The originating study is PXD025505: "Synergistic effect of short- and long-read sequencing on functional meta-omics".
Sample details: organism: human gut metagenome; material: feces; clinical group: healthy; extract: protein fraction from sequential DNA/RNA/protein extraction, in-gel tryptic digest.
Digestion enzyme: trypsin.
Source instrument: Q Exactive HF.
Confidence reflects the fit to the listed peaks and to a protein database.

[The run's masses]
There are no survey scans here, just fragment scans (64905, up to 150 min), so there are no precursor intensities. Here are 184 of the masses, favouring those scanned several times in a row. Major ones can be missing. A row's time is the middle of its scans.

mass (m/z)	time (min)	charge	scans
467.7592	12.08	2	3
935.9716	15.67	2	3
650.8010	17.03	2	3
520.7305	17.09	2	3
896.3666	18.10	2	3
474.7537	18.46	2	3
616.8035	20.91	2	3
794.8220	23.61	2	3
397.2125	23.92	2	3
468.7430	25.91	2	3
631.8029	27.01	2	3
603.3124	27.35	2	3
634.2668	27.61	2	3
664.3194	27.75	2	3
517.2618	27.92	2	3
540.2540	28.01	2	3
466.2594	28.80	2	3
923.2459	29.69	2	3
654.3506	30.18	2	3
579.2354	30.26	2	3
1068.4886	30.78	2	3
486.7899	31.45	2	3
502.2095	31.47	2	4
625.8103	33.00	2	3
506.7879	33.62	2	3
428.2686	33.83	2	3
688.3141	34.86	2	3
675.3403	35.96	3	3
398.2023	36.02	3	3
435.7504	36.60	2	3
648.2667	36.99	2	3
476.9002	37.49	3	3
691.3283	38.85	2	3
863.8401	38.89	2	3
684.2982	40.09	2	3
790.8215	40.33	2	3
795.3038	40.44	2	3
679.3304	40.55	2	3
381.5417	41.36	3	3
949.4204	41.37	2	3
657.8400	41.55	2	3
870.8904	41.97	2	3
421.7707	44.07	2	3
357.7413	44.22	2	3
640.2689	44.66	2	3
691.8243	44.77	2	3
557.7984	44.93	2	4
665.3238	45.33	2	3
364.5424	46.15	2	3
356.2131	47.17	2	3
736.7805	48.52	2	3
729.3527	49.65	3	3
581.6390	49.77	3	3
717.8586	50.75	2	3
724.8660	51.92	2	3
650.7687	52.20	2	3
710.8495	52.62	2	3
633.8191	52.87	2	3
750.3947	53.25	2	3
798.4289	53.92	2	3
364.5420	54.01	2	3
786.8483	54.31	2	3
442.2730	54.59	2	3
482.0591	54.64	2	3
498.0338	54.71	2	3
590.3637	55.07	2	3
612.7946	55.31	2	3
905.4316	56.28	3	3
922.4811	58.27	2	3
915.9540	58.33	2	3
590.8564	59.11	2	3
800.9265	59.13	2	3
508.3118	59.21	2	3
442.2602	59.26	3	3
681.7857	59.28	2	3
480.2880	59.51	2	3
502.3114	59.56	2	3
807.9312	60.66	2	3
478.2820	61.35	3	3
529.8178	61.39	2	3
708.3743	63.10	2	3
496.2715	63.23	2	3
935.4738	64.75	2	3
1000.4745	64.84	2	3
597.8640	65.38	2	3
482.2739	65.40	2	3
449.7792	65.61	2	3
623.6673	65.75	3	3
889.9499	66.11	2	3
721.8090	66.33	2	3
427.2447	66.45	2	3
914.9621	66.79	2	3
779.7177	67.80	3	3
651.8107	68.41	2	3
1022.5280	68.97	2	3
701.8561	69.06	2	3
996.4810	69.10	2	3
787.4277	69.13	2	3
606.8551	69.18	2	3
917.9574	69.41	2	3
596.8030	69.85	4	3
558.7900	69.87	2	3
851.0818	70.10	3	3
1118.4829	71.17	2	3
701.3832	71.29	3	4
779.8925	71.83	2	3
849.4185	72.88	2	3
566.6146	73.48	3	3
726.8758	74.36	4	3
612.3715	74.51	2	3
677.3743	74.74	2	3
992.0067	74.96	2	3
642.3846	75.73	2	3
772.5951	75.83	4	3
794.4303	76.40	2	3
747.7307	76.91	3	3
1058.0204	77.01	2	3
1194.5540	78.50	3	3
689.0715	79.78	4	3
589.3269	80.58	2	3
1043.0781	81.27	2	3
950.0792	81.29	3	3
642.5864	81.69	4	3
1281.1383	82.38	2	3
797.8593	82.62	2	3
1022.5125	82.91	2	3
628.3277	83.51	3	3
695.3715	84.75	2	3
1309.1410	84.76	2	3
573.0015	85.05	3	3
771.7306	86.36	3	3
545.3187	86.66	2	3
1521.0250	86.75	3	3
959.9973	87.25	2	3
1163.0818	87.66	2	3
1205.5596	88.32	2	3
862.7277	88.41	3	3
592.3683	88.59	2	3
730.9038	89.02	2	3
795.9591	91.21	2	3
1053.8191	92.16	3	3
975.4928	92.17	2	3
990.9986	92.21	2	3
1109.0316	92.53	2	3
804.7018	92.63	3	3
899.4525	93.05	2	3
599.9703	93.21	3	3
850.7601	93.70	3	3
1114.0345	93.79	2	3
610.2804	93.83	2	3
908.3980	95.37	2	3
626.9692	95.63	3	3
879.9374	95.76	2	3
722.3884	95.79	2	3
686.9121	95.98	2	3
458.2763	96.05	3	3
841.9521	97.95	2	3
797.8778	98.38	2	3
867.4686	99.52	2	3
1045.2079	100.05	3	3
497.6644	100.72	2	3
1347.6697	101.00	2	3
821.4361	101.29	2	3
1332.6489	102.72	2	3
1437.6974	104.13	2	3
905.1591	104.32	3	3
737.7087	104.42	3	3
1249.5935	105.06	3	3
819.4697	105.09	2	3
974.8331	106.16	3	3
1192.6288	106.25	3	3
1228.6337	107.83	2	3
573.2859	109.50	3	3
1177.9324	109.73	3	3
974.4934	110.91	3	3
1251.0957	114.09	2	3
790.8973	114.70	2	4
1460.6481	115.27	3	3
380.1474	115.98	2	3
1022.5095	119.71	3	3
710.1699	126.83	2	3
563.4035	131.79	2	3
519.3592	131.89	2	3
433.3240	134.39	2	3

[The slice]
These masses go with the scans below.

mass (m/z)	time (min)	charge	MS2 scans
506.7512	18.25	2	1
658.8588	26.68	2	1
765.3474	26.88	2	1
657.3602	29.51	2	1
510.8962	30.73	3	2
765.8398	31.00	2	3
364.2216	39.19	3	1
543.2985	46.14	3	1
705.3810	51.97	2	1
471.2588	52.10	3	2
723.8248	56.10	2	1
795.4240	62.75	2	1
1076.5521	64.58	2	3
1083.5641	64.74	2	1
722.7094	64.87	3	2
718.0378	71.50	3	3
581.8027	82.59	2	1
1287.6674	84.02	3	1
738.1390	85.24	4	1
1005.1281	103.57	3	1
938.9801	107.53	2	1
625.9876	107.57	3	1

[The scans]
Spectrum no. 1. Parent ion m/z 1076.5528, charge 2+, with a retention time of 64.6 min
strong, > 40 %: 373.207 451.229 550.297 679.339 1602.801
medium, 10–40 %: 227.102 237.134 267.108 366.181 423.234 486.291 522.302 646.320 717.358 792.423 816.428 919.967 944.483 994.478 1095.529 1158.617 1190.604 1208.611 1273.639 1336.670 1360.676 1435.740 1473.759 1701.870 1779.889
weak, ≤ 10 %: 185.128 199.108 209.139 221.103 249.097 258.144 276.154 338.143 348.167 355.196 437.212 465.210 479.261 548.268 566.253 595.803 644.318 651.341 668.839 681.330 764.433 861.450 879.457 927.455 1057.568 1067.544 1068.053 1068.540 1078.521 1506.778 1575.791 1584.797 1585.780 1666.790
Leading candidate: LAEHVELSDTIQVAC[+57.0215]LPEK [0.99]
Marked peaks:
| m/z | ion |
|---|---|
| 276.154 | y2 |
| 373.207 | y3 |
| 486.291 | y4 |
| 646.320 | y5 |
| 717.358 | y6 |
| 816.428 | y7 |
| 944.483 | y8 |
| 1057.568 | y9 |
| 1158.617 | y10 |
| 1273.639 | y11 |
| 1360.676 | y12 |
| 1473.759 | y13 |
| 1602.801 | y14 |
| 1701.870 | y15 |
| 919.967 | y16^2+ |
| 185.128 | b2 |
| 451.229 | b4 |
| 550.297 | b5 |
| 679.339 | b6 |
| 792.423 | b7 |
| 879.457 | b8 |
| 994.478 | b9 |
| 1095.529 | b10 |
| 548.268 | b10^2+ |
| 1208.611 | b11 |
| 1336.670 | b12 |
| 668.839 | b12^2+ |
| 1435.740 | b13 |
| 1506.778 | b14 |
| 1779.889 | b16 |
| 258.144 | y2-H2O |
| 355.196 | y3-H2O |
| 927.455 | y8-NH3 |
| 1584.797 | y14-H2O |
| 1585.780 | y14-NH3 |
| 861.450 | b8-H2O |
| 1190.604 | b11-H2O |
| 595.803 | b11-H2O^2+ |
| 423.234 | a4 |
| 522.302 | a5 |
| 651.341 | a6 |
| 764.433 | a7 |
| 1067.544 | parent-H2O^2+ |
| 199.108 | internal PE-CO |
| 209.139 | internal HV-CO |
| 227.102 | internal PE |
| 237.134 | internal HV |
| 249.097 | internal EH-H2O |
| 267.108 | internal EH |
| 338.143 | internal AEH |
| 437.212 | internal AEHV |
| 479.261 | internal HVEL |
| 1068.053 | parent-H2O^2+ M+1 |

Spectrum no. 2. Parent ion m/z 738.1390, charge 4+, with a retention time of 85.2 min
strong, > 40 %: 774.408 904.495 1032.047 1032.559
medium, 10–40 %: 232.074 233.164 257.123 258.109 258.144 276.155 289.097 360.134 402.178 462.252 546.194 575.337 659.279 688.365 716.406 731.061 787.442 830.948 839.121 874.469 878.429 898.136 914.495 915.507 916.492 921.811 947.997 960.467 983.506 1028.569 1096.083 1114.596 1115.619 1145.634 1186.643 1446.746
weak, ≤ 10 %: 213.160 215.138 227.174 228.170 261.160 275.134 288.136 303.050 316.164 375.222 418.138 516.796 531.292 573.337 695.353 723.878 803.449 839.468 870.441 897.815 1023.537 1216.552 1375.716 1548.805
Leading candidate: ADAC[+57.0215]QIVKPAFSLTADDIKTEVLSVEK as its M+1 isotope [0.99]
Marked peaks:
| m/z | ion |
|---|---|
| 276.155 | y2 |
| 375.222 | y3 |
| 462.252 | y4 |
| 575.337 | y5 |
| 803.449 | y7 |
| 904.495 | y8 |
| 516.796 | y9^2+ |
| 573.337 | y10^2+ |
| 1375.716 | y12 |
| 688.365 | y12^2+ |
| 1446.746 | y13 |
| 723.878 | y13^2+ |
| 774.408 | y14^2+ |
| 830.948 | y15^2+ |
| 874.469 | y16^2+ |
| 947.997 | y17^2+ |
| 1032.047 | y19^2+ |
| 1096.083 | y20^2+ |
| 731.061 | y20^3+ |
| 1145.634 | y21^2+ |
| 897.815 | y24^3+ |
| 258.109 | b3 |
| 418.138 | b4 |
| 546.194 | b5 |
| 659.279 | b6 |
| 983.506 | b9 |
| 258.144 | y2-H2O |
| 1023.537 | y19-NH3^2+ |
| 213.160 | internal IV |
| 215.138 | internal LT |
| 228.170 | internal VK |
| 232.074 | internal AC[+57.0215] |
| 289.097 | internal C[+57.0215]Q |
| 316.164 | internal PAF |
| 360.134 | internal AC[+57.0215]Q |
| 402.178 | internal C[+57.0215]QI |

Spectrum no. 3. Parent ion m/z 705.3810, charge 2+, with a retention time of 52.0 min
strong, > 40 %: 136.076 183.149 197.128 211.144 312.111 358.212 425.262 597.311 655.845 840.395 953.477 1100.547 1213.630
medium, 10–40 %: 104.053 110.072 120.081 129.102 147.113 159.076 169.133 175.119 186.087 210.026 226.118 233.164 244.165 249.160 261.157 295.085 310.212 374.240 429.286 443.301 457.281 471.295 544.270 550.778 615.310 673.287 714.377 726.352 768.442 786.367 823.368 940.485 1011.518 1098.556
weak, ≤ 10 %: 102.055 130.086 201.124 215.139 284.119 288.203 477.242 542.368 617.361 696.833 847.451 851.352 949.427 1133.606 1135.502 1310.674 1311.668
Leading candidate: VPLFINEGDHIR [0.99]
Marked peaks:
| m/z | ion |
|---|---|
| 175.119 | y1 |
| 288.203 | y2 |
| 425.262 | y3 |
| 597.311 | y5 |
| 726.352 | y6 |
| 840.395 | y7 |
| 953.477 | y8 |
| 477.242 | y8^2+ |
| 1100.547 | y9 |
| 550.778 | y9^2+ |
| 1213.630 | y10 |
| 1310.674 | y11 |
| 655.845 | y11^2+ |
| 197.128 | b2 |
| 310.212 | b3 |
| 457.281 | b4 |
| 823.368 | y7-NH3 |
| 169.133 | a2 |
| 429.286 | a4 |
| 183.149 | internal PL-CO |
| 211.144 | internal PL |
| 358.212 | internal PLF |
| 471.295 | internal PLFI |
| 714.377 | internal PLFINE |
| 102.055 | immonium E |
| 110.072 | immonium H |
| 120.081 | immonium F |
| 1311.668 | y11 M+1 |

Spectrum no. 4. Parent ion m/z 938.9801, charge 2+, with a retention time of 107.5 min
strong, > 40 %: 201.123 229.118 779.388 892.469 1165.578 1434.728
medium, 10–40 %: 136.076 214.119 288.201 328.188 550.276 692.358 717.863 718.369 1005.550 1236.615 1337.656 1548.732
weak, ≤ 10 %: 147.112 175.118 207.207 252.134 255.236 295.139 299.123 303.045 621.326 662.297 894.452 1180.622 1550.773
Leading candidate: DIVNPTAC[+57.0215]ILSAAMMLR as its M+1 isotope [0.98]
Marked peaks:
| m/z | ion |
|---|---|
| 175.118 | y1 |
| 288.201 | y2 |
| 550.276 | y4 |
| 621.326 | y5 |
| 692.358 | y6 |
| 779.388 | y7 |
| 892.469 | y8 |
| 1005.550 | y9 |
| 1165.578 | y10 |
| 1236.615 | y11 |
| 1337.656 | y12 |
| 1434.728 | y13 |
| 717.863 | y13^2+ |
| 1548.732 | y14 |
| 229.118 | b2 |
| 328.188 | b3 |
| 201.123 | a2 |
| 214.119 | internal VN |
| 718.369 | y13^2+ M+1 |

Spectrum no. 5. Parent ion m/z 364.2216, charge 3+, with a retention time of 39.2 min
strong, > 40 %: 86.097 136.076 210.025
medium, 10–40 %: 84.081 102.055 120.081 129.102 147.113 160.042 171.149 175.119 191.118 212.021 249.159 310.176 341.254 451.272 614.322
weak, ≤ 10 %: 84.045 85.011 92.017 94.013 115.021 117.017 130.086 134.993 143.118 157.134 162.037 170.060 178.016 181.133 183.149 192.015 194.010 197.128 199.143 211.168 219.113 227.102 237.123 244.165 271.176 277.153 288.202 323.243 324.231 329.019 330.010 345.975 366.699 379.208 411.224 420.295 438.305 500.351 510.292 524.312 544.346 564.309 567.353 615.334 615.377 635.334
Leading candidate: KLVPELTYK [0.99]
Marked peaks:
| m/z | ion |
|---|---|
| 147.113 | y1 |
| 310.176 | y2 |
| 411.224 | y3 |
| 524.312 | y4 |
| 341.254 | b3 |
| 438.305 | b4 |
| 567.353 | b5 |
| 129.102 | y1-H2O |
| 130.086 | y1-NH3 |
| 635.334 | y5-H2O |
| 366.699 | y6-H2O^2+ |
| 323.243 | b3-H2O |
| 324.231 | b3-NH3 |
| 420.295 | b4-H2O |
| 84.045 | immonium E-H2O |
| 84.081 | immonium K-NH3 |
| 86.097 | immonium L/I |
| 102.055 | immonium E |
| 136.076 | immonium Y |

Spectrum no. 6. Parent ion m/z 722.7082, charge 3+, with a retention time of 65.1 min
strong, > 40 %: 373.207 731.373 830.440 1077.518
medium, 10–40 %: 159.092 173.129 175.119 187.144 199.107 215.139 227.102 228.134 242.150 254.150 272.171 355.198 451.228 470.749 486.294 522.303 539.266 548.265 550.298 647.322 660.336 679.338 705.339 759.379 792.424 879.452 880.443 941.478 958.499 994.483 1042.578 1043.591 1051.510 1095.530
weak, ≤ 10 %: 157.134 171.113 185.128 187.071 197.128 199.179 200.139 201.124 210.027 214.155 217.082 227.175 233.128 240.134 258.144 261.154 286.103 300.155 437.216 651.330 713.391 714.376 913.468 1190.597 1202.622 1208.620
Compared with scan 1, this peptide measures about 14.01 Da heavier. Shared peaks include that scan's b7, b8, b9, b10, b10^2+, b11, y3 and y4. Moved by the same mass: scan 1's y5 to 660.336, y6 to 731.373, y7 to 830.440, y8 to 958.499.
Leading candidate: LAEHVELSDTIQVAC[+71.0371]LPEK [0.75]
Marked peaks:
| m/z | ion |
|---|---|
| 373.207 | y3 |
| 486.294 | y4 |
| 660.336 | y5 |
| 731.373 | y6 |
| 830.440 | y7 |
| 958.499 | y8 |
| 185.128 | b2 |
| 451.228 | b4 |
| 550.298 | b5 |
| 679.338 | b6 |
| 792.424 | b7 |
| 879.452 | b8 |
| 994.483 | b9 |
| 1095.530 | b10 |
| 548.265 | b10^2+ |
| 1208.620 | b11 |
| 258.144 | y2-H2O |
| 355.198 | y3-H2O |
| 941.478 | y8-NH3 |
| 470.749 | y8-H2O^2+ |
| 1077.518 | b10-H2O |
| 539.266 | b10-H2O^2+ |
| 1190.597 | b11-H2O |
| 157.134 | a2 |
| 522.303 | a5 |
| 171.113 | internal VA |
| 173.129 | internal LS-CO |
| 187.144 | internal TI-CO |
| 197.128 | internal TI-H2O |
| 199.107 | internal PE-CO |
| 200.139 | internal QV-CO |
| 201.124 | internal LS |
| 214.155 | internal IQ-CO |
| 215.139 | internal TI |
| 217.082 | internal DT |
| 227.102 | internal PE |
| 228.134 | internal QV |
| 242.150 | internal IQ |
| 437.216 | internal AEHV |

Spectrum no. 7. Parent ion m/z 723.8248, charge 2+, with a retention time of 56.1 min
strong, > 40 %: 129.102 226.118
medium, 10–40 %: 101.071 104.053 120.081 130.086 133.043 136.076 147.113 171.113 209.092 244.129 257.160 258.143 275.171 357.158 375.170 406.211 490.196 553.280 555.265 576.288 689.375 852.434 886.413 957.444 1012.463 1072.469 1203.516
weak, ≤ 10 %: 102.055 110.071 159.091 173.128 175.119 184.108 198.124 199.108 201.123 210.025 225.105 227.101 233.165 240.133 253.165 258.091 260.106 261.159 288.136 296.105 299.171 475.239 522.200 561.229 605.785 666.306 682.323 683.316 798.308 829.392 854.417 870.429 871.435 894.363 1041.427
Leading candidate: DKMDAGFEFMQK [0.99]
Marked peaks:
| m/z | ion |
|---|---|
| 147.113 | y1 |
| 275.171 | y2 |
| 406.211 | y3 |
| 553.280 | y4 |
| 682.323 | y5 |
| 829.392 | y6 |
| 886.413 | y7 |
| 957.444 | y8 |
| 1072.469 | y9 |
| 1203.516 | y10 |
| 666.306 | y11^2+ |
| 244.129 | b2 |
| 375.170 | b3 |
| 490.196 | b4 |
| 561.229 | b5 |
| 894.363 | b8 |
| 1041.427 | b9 |
| 129.102 | y1-H2O |
| 130.086 | y1-NH3 |
| 257.160 | y2-H2O |
| 258.143 | y2-NH3 |
| 226.118 | b2-H2O |
| 227.101 | b2-NH3 |
| 357.158 | b3-H2O |
| 260.106 | internal MQ |
| 101.071 | immonium Q |
| 102.055 | immonium E |
| 104.053 | immonium M |
| 120.081 | immonium F |

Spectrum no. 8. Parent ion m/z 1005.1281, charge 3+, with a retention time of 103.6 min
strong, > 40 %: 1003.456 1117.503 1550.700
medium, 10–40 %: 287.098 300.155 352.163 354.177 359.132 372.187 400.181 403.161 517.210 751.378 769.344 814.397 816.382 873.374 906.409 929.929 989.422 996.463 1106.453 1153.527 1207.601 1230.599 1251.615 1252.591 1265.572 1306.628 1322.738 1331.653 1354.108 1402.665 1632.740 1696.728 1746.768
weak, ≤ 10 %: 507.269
Leading candidate: N[+0.9840]GGGLC[+57.0215]ELGFFINGGDATINPHFDLC[+57.0215]SK as its M+2 isotope [0.85]
Marked peaks:
| m/z | ion |
|---|---|
| 507.269 | y4 |
| 769.344 | y6 |
| 906.409 | y7 |
| 1003.456 | y8 |
| 1117.503 | y9 |
| 1230.599 | y10 |
| 1331.653 | y11 |
| 1402.665 | y12 |
| 816.382 | y15^2+ |
| 929.929 | y17^2+ |
| 287.098 | b4 |
| 400.181 | b5 |
| 1153.527 | y21-NH3^2+ |
| 989.422 | b10-NH3 |
| 372.187 | a5 |
| 300.155 | internal ELG |
| 352.163 | internal GFF |
| 403.161 | internal LC[+57.0215]E |

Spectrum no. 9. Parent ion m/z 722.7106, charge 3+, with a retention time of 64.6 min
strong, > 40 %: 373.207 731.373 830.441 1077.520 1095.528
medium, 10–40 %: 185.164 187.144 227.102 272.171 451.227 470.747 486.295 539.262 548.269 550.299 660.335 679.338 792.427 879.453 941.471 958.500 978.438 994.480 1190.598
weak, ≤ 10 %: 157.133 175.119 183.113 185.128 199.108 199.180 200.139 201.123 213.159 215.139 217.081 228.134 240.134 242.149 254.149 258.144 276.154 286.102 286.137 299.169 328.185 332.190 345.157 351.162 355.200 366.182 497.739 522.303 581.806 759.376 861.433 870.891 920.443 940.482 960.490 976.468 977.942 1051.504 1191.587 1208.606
Compared with scan 1, this peptide measures about 14.02 Da heavier. Recurring here: that scan's b8, b9, b10, b10^2+, b11, y2, y3 and y4. Moved by the same mass: that scan's y5 to 660.335, y6 to 731.373, y7 to 830.441, y8 to 958.500.
Leading candidate: LAEHVELSDTIQVAC[+71.0371]LPEK [0.75]
Marked peaks:
| m/z | ion |
|---|---|
| 276.154 | y2 |
| 373.207 | y3 |
| 486.295 | y4 |
| 660.335 | y5 |
| 731.373 | y6 |
| 830.441 | y7 |
| 958.500 | y8 |
| 185.128 | b2 |
| 451.227 | b4 |
| 550.299 | b5 |
| 679.338 | b6 |
| 792.427 | b7 |
| 879.453 | b8 |
| 994.480 | b9 |
| 497.739 | b9^2+ |
| 1095.528 | b10 |
| 548.269 | b10^2+ |
| 1208.606 | b11 |
| 258.144 | y2-H2O |
| 355.200 | y3-H2O |
| 940.482 | y8-H2O |
| 941.471 | y8-NH3 |
| 470.747 | y8-H2O^2+ |
| 976.468 | b9-H2O |
| 1077.520 | b10-H2O |
| 539.262 | b10-H2O^2+ |
| 1190.598 | b11-H2O |
| 157.133 | a2 |
| 522.303 | a5 |
| 183.113 | internal LS-H2O |
| 187.144 | internal TI-CO |
| 199.108 | internal PE-CO |
| 200.139 | internal QV-CO |
| 201.123 | internal LS |
| 215.139 | internal TI |
| 217.081 | internal DT |
| 227.102 | internal PE |
| 228.134 | internal QV |
| 242.149 | internal IQ |
| 299.169 | internal QVA |
| 345.157 | internal VAC[+71.0371] |

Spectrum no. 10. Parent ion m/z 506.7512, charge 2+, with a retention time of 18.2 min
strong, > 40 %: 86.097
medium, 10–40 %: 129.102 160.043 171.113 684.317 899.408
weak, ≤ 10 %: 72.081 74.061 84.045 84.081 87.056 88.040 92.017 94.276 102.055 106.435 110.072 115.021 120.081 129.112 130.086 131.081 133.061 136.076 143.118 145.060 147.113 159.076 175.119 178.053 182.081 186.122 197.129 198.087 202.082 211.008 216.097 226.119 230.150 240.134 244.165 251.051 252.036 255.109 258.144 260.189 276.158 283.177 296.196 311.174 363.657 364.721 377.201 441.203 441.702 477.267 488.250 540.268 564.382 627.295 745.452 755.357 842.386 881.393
Leading candidate: IGSAGSYTEK [0.99]
Marked peaks:
| m/z | ion |
|---|---|
| 147.113 | y1 |
| 276.158 | y2 |
| 377.201 | y3 |
| 540.268 | y4 |
| 627.295 | y5 |
| 684.317 | y6 |
| 755.357 | y7 |
| 842.386 | y8 |
| 899.408 | y9 |
| 171.113 | b2 |
| 258.144 | b3 |
| 129.102 | y1-H2O |
| 130.086 | y1-NH3 |
| 881.393 | y9-H2O |
| 441.203 | y9-H2O^2+ |
| 240.134 | b3-H2O |
| 311.174 | b4-H2O |
| 143.118 | a2 |
| 230.150 | a3 |
| 131.081 | internal SA-CO |
| 145.060 | internal GS |
| 159.076 | internal SA |
| 198.087 | internal GSA-H2O |
| 216.097 | internal GSA |
| 74.061 | immonium T |
| 84.045 | immonium E-H2O |
| 84.081 | immonium K-NH3 |
| 86.097 | immonium L/I |
| 102.055 | immonium E |
| 136.076 | immonium Y |

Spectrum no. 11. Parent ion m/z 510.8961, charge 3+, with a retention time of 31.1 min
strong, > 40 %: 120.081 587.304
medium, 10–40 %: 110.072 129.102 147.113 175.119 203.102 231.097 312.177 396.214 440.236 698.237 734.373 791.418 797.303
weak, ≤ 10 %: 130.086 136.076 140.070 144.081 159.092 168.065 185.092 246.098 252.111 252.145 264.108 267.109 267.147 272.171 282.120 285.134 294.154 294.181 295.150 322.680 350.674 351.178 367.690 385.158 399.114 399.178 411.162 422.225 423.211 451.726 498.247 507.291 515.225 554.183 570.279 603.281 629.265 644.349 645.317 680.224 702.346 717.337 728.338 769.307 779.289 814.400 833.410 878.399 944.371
Leading candidate: GSHEN[+0.9840]GDVFFQHR [0.95]
Marked peaks:
| m/z | ion |
|---|---|
| 175.119 | y1 |
| 312.177 | y2 |
| 440.236 | y3 |
| 587.304 | y4 |
| 294.154 | y4^2+ |
| 734.373 | y5 |
| 367.690 | y5^2+ |
| 282.120 | b3 |
| 411.162 | b4 |
| 698.237 | b7 |
| 797.303 | b8 |
| 944.371 | b9 |
| 295.150 | y2-NH3 |
| 422.225 | y3-H2O |
| 423.211 | y3-NH3 |
| 570.279 | y4-NH3 |
| 264.108 | b3-H2O |
| 680.224 | b7-H2O |
| 779.289 | b8-H2O |
| 769.307 | a8 |
| 267.109 | internal HE |
| 110.072 | immonium H |
| 120.081 | immonium F |

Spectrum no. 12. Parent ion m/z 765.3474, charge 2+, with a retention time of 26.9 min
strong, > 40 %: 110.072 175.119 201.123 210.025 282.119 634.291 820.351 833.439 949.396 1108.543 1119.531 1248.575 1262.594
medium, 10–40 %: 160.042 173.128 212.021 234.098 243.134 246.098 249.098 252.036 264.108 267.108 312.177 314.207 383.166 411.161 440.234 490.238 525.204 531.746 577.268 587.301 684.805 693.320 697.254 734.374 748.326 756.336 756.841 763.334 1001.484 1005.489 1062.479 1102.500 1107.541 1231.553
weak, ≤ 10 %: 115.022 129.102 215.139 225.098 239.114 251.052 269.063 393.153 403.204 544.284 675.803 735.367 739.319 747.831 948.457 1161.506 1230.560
Compared with scan 11, the neutral mass is about 0.99 Da lighter. The peaks in common include that scan's b3, b4, y1, y2, y3, y4 and y5. Shifted by that mass: that scan's b7 to 697.254.
Leading candidate: GSHENGDVFFQHR [0.99]
Marked peaks:
| m/z | ion |
|---|---|
| 175.119 | y1 |
| 312.177 | y2 |
| 440.234 | y3 |
| 587.301 | y4 |
| 734.374 | y5 |
| 833.439 | y6 |
| 948.457 | y7 |
| 1005.489 | y8 |
| 1119.531 | y9 |
| 1248.575 | y10 |
| 693.320 | y11^2+ |
| 282.119 | b3 |
| 411.161 | b4 |
| 525.204 | b5 |
| 697.254 | b7 |
| 1102.500 | y9-NH3 |
| 1230.560 | y10-H2O |
| 1231.553 | y10-NH3 |
| 684.805 | y11-NH3^2+ |
| 264.108 | b3-H2O |
| 393.153 | b4-H2O |
| 383.166 | a4 |
| 756.336 | parent-H2O^2+ |
| 756.841 | parent-NH3^2+ |
| 110.072 | immonium H |

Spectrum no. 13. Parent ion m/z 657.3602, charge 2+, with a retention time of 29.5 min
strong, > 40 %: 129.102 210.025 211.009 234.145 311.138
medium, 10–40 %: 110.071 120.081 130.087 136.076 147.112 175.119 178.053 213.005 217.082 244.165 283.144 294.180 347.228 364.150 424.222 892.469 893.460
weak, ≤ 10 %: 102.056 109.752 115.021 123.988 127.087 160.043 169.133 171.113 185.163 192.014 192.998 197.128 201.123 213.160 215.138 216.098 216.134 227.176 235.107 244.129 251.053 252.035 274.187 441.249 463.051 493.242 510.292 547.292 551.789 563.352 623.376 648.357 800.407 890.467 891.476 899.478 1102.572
Leading candidate: no confident match

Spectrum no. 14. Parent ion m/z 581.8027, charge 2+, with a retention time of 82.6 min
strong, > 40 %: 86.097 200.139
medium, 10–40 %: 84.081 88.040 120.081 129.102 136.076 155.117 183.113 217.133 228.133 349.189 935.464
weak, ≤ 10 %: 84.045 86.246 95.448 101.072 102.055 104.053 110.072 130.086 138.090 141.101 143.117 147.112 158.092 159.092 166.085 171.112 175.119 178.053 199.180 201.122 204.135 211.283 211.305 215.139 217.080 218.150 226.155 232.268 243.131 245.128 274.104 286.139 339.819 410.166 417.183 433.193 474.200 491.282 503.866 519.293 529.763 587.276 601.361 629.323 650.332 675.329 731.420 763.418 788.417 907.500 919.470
Leading candidate: NLGDIMGLMAK [0.99]
Marked peaks:
| m/z | ion |
|---|---|
| 147.112 | y1 |
| 218.150 | y2 |
| 349.189 | y3 |
| 519.293 | y5 |
| 650.332 | y6 |
| 763.418 | y7 |
| 935.464 | y9 |
| 228.133 | b2 |
| 129.102 | y1-H2O |
| 130.086 | y1-NH3 |
| 201.122 | y2-NH3 |
| 200.139 | a2 |
| 143.117 | internal LG-CO |
| 171.112 | internal LG |
| 245.128 | internal IM |
| 286.139 | internal LGD |
| 433.193 | internal MGLM |
| 84.081 | immonium K-NH3 |
| 86.097 | immonium L/I |
| 88.040 | immonium D |
| 104.053 | immonium M |

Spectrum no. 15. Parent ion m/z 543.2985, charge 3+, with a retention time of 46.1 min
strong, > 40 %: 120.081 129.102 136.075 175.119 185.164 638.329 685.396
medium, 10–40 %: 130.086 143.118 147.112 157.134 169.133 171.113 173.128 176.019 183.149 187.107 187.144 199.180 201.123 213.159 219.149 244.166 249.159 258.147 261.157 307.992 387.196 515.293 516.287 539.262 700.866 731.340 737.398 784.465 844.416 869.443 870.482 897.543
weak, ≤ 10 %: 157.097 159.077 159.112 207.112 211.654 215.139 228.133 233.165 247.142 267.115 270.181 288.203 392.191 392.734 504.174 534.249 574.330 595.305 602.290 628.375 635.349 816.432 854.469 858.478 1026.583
Leading candidate: KVGDAMEIVGIKPDR [0.99]
Marked peaks:
| m/z | ion |
|---|---|
| 175.119 | y1 |
| 387.196 | y3 |
| 515.293 | y4 |
| 258.147 | y4^2+ |
| 628.375 | y5 |
| 685.396 | y6 |
| 784.465 | y7 |
| 392.734 | y7^2+ |
| 897.543 | y8 |
| 1026.583 | y9 |
| 700.866 | y13^2+ |
| 602.290 | b6 |
| 731.340 | b7 |
| 844.416 | b8 |
| 270.181 | internal IVG |

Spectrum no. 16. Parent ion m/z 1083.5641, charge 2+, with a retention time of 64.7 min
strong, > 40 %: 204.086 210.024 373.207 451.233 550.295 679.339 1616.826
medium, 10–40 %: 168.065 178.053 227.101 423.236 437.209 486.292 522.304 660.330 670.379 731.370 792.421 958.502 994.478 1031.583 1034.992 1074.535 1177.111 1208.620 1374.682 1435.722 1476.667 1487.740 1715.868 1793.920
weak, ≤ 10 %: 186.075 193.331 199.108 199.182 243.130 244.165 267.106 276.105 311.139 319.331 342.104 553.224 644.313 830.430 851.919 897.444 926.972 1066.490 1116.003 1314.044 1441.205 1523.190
Against scan 1, the neutral mass is about 14.02 Da heavier. Recurring here: that scan's b5, b6, b7, b9, b11, b13, y3 and y4. Shifted by that mass: that scan's b16 to 1793.920, y5 to 660.330, y6 to 731.370, y8 to 958.502, y12 to 1374.682.
Leading candidate: LAEHVELSDTIQVAC[+71.0371]LPEK [0.75]
Marked peaks:
| m/z | ion |
|---|---|
| 373.207 | y3 |
| 486.292 | y4 |
| 660.330 | y5 |
| 731.370 | y6 |
| 830.430 | y7 |
| 958.502 | y8 |
| 1374.682 | y12 |
| 1487.740 | y13 |
| 1616.826 | y14 |
| 1715.868 | y15 |
| 926.972 | y16^2+ |
| 451.233 | b4 |
| 550.295 | b5 |
| 679.339 | b6 |
| 792.421 | b7 |
| 994.478 | b9 |
| 1208.620 | b11 |
| 1435.722 | b13 |
| 1793.920 | b16 |
| 897.444 | b16^2+ |
| 423.236 | a4 |
| 522.304 | a5 |
| 1074.535 | parent-H2O^2+ |
| 199.108 | internal PE-CO |
| 227.101 | internal PE |
| 267.106 | internal EH |
| 437.209 | internal AEHV |

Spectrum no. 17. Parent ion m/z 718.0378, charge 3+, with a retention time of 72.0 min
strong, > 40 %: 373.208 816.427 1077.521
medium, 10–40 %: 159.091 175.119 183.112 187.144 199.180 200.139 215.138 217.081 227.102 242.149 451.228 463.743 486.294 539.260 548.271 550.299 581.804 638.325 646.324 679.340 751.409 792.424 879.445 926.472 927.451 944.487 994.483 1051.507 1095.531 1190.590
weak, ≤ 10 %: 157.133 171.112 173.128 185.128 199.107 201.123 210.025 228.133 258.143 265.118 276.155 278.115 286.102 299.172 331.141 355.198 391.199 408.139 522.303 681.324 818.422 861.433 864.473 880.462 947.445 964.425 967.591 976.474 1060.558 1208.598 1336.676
Same neutral mass as scan 1, in a different charge state, but 7 min later. The peaks in common include that scan's b10^2+, b12, y2, y3, y4, y5, y7 and y8.
Leading candidate: LAEHVELSDTIQVAC[+57.0215]LPEK [0.99]
Marked peaks:
| m/z | ion |
|---|---|
| 276.155 | y2 |
| 373.208 | y3 |
| 486.294 | y4 |
| 646.324 | y5 |
| 816.427 | y7 |
| 944.487 | y8 |
| 185.128 | b2 |
| 451.228 | b4 |
| 550.299 | b5 |
| 679.340 | b6 |
| 792.424 | b7 |
| 994.483 | b9 |
| 1095.531 | b10 |
| 548.271 | b10^2+ |
| 1336.676 | b12 |
| 258.143 | y2-H2O |
| 355.198 | y3-H2O |
| 926.472 | y8-H2O |
| 927.451 | y8-NH3 |
| 463.743 | y8-H2O^2+ |
| 976.474 | b9-H2O |
| 1077.521 | b10-H2O |
| 539.260 | b10-H2O^2+ |
| 157.133 | a2 |
| 522.303 | a5 |
| 171.112 | internal VA |
| 173.128 | internal LS-CO |
| 183.112 | internal LS-H2O |
| 187.144 | internal TI-CO |
| 199.107 | internal PE-CO |
| 200.139 | internal QV-CO |
| 201.123 | internal LS |
| 215.138 | internal TI |
| 217.081 | internal DT |
| 227.102 | internal PE |
| 228.133 | internal QV |
| 242.149 | internal IQ |
| 299.172 | internal QVA |
| 331.141 | internal VAC[+57.0215] |

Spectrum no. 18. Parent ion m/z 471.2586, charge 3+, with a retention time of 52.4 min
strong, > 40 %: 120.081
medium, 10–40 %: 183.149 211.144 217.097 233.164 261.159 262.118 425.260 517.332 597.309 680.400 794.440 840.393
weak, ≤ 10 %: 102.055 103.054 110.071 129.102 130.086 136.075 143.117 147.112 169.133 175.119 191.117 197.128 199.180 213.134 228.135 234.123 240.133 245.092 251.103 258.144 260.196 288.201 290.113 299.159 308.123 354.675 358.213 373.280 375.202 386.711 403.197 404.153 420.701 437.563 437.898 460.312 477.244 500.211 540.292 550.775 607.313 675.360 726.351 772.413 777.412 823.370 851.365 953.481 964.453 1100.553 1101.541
Leading candidate: VPLFINEGDHIR as its M+2 isotope [0.99]
Marked peaks:
| m/z | ion |
|---|---|
| 175.119 | y1 |
| 288.201 | y2 |
| 425.260 | y3 |
| 213.134 | y3^2+ |
| 540.292 | y4 |
| 597.309 | y5 |
| 299.159 | y5^2+ |
| 726.351 | y6 |
| 840.393 | y7 |
| 420.701 | y7^2+ |
| 953.481 | y8 |
| 477.244 | y8^2+ |
| 1100.553 | y9 |
| 550.775 | y9^2+ |
| 607.313 | y10^2+ |
| 437.563 | y11^3+ |
| 197.128 | b2 |
| 354.675 | y6-H2O^2+ |
| 823.370 | y7-NH3 |
| 169.133 | a2 |
| 183.149 | internal PL-CO |
| 211.144 | internal PL |
| 228.135 | internal IN |
| 233.164 | internal LF-CO |
| 261.159 | internal LF |
| 358.213 | internal PLF |
| 375.202 | internal FIN |
| 102.055 | immonium E |
| 110.071 | immonium H |
| 120.081 | immonium F |
| 437.898 | y11^3+ M+1 |

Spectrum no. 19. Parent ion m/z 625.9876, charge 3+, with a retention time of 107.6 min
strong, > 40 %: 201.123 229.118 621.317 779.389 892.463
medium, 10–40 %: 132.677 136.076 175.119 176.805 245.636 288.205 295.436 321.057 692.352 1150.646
Leading candidate: DIVNPTAC[+57.0215]ILSAAMMLR [0.90]
Marked peaks:
| m/z | ion |
|---|---|
| 175.119 | y1 |
| 288.205 | y2 |
| 621.317 | y5 |
| 692.352 | y6 |
| 779.389 | y7 |
| 892.463 | y8 |
| 229.118 | b2 |
| 201.123 | a2 |

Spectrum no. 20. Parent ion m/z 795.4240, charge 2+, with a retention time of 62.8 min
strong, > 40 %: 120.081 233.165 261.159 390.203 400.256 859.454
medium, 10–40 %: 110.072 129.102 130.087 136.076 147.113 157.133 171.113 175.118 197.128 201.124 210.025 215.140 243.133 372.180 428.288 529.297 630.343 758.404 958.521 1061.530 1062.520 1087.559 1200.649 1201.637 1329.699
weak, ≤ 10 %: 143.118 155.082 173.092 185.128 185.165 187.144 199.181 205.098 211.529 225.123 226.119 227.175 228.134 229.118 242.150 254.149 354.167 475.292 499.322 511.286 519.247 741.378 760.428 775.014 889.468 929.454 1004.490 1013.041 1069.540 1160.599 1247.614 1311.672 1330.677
Leading candidate: FIELEVTQTEPGVK [0.99]
Marked peaks:
| m/z | ion |
|---|---|
| 147.113 | y1 |
| 400.256 | y4 |
| 529.297 | y5 |
| 630.343 | y6 |
| 758.404 | y7 |
| 859.454 | y8 |
| 958.521 | y9 |
| 1087.559 | y10 |
| 1200.649 | y11 |
| 1329.699 | y12 |
| 261.159 | b2 |
| 390.203 | b3 |
| 129.102 | y1-H2O |
| 130.087 | y1-NH3 |
| 511.286 | y5-H2O |
| 741.378 | y7-NH3 |
| 1311.672 | y12-H2O |
| 233.165 | a2 |
| 155.082 | internal PG |
| 201.124 | internal VT |
| 215.140 | internal IE-CO |
| 225.123 | internal IE-H2O |
| 229.118 | internal EV |
| 243.133 | internal IE |
| 254.149 | internal PGV |
| 354.167 | internal ELE-H2O |
| 372.180 | internal ELE |
| 120.081 | immonium F |

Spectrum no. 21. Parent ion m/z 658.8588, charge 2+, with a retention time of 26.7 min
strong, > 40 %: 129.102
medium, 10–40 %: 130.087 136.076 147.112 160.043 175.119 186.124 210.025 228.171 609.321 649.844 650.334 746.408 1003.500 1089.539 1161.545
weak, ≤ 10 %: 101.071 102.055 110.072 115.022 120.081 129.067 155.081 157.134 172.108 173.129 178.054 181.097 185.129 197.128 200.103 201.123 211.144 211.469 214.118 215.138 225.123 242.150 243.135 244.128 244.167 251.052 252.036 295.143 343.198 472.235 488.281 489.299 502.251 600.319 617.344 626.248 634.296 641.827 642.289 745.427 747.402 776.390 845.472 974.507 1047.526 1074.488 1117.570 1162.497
Leading candidate: VKDEVEQATGLK [0.99]
Marked peaks:
| m/z | ion |
|---|---|
| 147.112 | y1 |
| 489.299 | y5 |
| 746.408 | y7 |
| 845.472 | y8 |
| 974.507 | y9 |
| 1089.539 | y10 |
| 609.321 | y11^2+ |
| 228.171 | b2 |
| 343.198 | b3 |
| 472.235 | b4 |
| 129.102 | y1-H2O |
| 130.087 | y1-NH3 |
| 600.319 | y11-H2O^2+ |
| 211.144 | b2-NH3 |
| 649.844 | parent-H2O^2+ |
| 650.334 | parent-NH3^2+ |
| 101.071 | immonium Q |
| 102.055 | immonium E |

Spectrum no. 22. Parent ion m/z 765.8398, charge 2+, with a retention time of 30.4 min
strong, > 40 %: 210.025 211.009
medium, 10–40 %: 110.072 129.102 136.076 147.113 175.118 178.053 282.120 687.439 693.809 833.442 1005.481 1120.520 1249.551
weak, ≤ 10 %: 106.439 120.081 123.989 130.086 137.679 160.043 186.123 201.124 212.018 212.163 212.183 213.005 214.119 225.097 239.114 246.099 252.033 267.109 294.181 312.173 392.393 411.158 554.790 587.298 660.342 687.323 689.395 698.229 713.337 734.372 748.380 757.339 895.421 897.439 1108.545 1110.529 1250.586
Same neutral mass as scan 11, in a different charge state. Shared peaks include scan 11's b3, b4, b7, y1, y2, y4 and y5.
Leading candidate: GSHEN[+0.9840]GDVFFQHR [0.99]
Marked peaks:
| m/z | ion |
|---|---|
| 175.118 | y1 |
| 312.173 | y2 |
| 587.298 | y4 |
| 734.372 | y5 |
| 833.442 | y6 |
| 1005.481 | y8 |
| 1120.520 | y9 |
| 1249.551 | y10 |
| 693.809 | y11^2+ |
| 282.120 | b3 |
| 411.158 | b4 |
| 698.229 | b7 |
| 757.339 | parent-NH3^2+ |
| 110.072 | immonium H |
| 120.081 | immonium F |

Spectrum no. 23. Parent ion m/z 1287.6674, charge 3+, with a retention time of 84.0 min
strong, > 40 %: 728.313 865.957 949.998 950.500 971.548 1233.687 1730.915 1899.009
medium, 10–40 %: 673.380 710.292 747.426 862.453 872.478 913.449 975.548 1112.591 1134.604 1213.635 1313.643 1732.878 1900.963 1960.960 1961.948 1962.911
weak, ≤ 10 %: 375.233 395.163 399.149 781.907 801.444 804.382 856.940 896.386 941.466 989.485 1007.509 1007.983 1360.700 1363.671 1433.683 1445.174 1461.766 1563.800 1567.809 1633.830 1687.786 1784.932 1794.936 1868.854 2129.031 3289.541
Leading candidate: KGSITSVQAVYVPADDLTDPAPATTFTHLDATTVLSR as its M+2 isotope [0.99]
Marked peaks:
| m/z | ion |
|---|---|
| 375.233 | y3 |
| 747.426 | y7 |
| 862.453 | y8 |
| 975.548 | y9 |
| 1112.591 | y10 |
| 1213.635 | y11 |
| 1360.700 | y12 |
| 1461.766 | y13 |
| 781.907 | y14^2+ |
| 1633.830 | y15 |
| 1730.915 | y16 |
| 865.957 | y16^2+ |
| 1899.009 | y18 |
| 949.998 | y18^2+ |
| 1007.509 | y19^2+ |
| 1313.643 | y25^2+ |
| 673.380 | b7 |
| 801.444 | b8 |
| 872.478 | b9 |
| 971.548 | b10 |
| 1134.604 | b11 |
| 1233.687 | b12 |
| 1960.960 | b19 |
| 2129.031 | b21 |
| 856.940 | y16-H2O^2+ |
| 1784.932 | y17-NH3 |
| 941.466 | y18-NH3^2+ |
| 1433.683 | b28-H2O^2+ |
| 399.149 | internal PADD |
| 950.500 | y18^2+ M+1 |
| 1961.948 | b19 M+1 |

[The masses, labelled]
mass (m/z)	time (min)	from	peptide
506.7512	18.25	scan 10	IGSAGSYTEK
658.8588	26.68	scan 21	VKDEVEQATGLK
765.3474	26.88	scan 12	GSHENGDVFFQHR
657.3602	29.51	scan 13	not assigned
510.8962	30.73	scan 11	GSHEN[+0.9840]GDVFFQHR
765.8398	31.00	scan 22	GSHEN[+0.9840]GDVFFQHR
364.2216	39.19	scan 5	KLVPELTYK
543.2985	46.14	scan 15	KVGDAMEIVGIKPDR
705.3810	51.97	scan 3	VPLFINEGDHIR
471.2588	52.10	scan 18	VPLFINEGDHIR as its M+2 isotope
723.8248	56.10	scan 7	DKMDAGFEFMQK
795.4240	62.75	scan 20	FIELEVTQTEPGVK
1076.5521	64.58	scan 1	LAEHVELSDTIQVAC[+57.0215]LPEK
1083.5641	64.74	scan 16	LAEHVELSDTIQVAC[+71.0371]LPEK (uncertain)
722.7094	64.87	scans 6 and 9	LAEHVELSDTIQVAC[+71.0371]LPEK (uncertain)
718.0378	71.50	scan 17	LAEHVELSDTIQVAC[+57.0215]LPEK
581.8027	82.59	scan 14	NLGDIMGLMAK
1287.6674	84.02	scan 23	KGSITSVQAVYVPADDLTDPAPATTFTHLDATTVLSR as its M+2 isotope
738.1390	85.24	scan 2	ADAC[+57.0215]QIVKPAFSLTADDIKTEVLSVEK as its M+1 isotope
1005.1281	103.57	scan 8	N[+0.9840]GGGLC[+57.0215]ELGFFINGGDATINPHFDLC[+57.0215]SK as its M+2 isotope
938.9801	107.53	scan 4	DIVNPTAC[+57.0215]ILSAAMMLR as its M+1 isotope
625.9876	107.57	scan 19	DIVNPTAC[+57.0215]ILSAAMMLR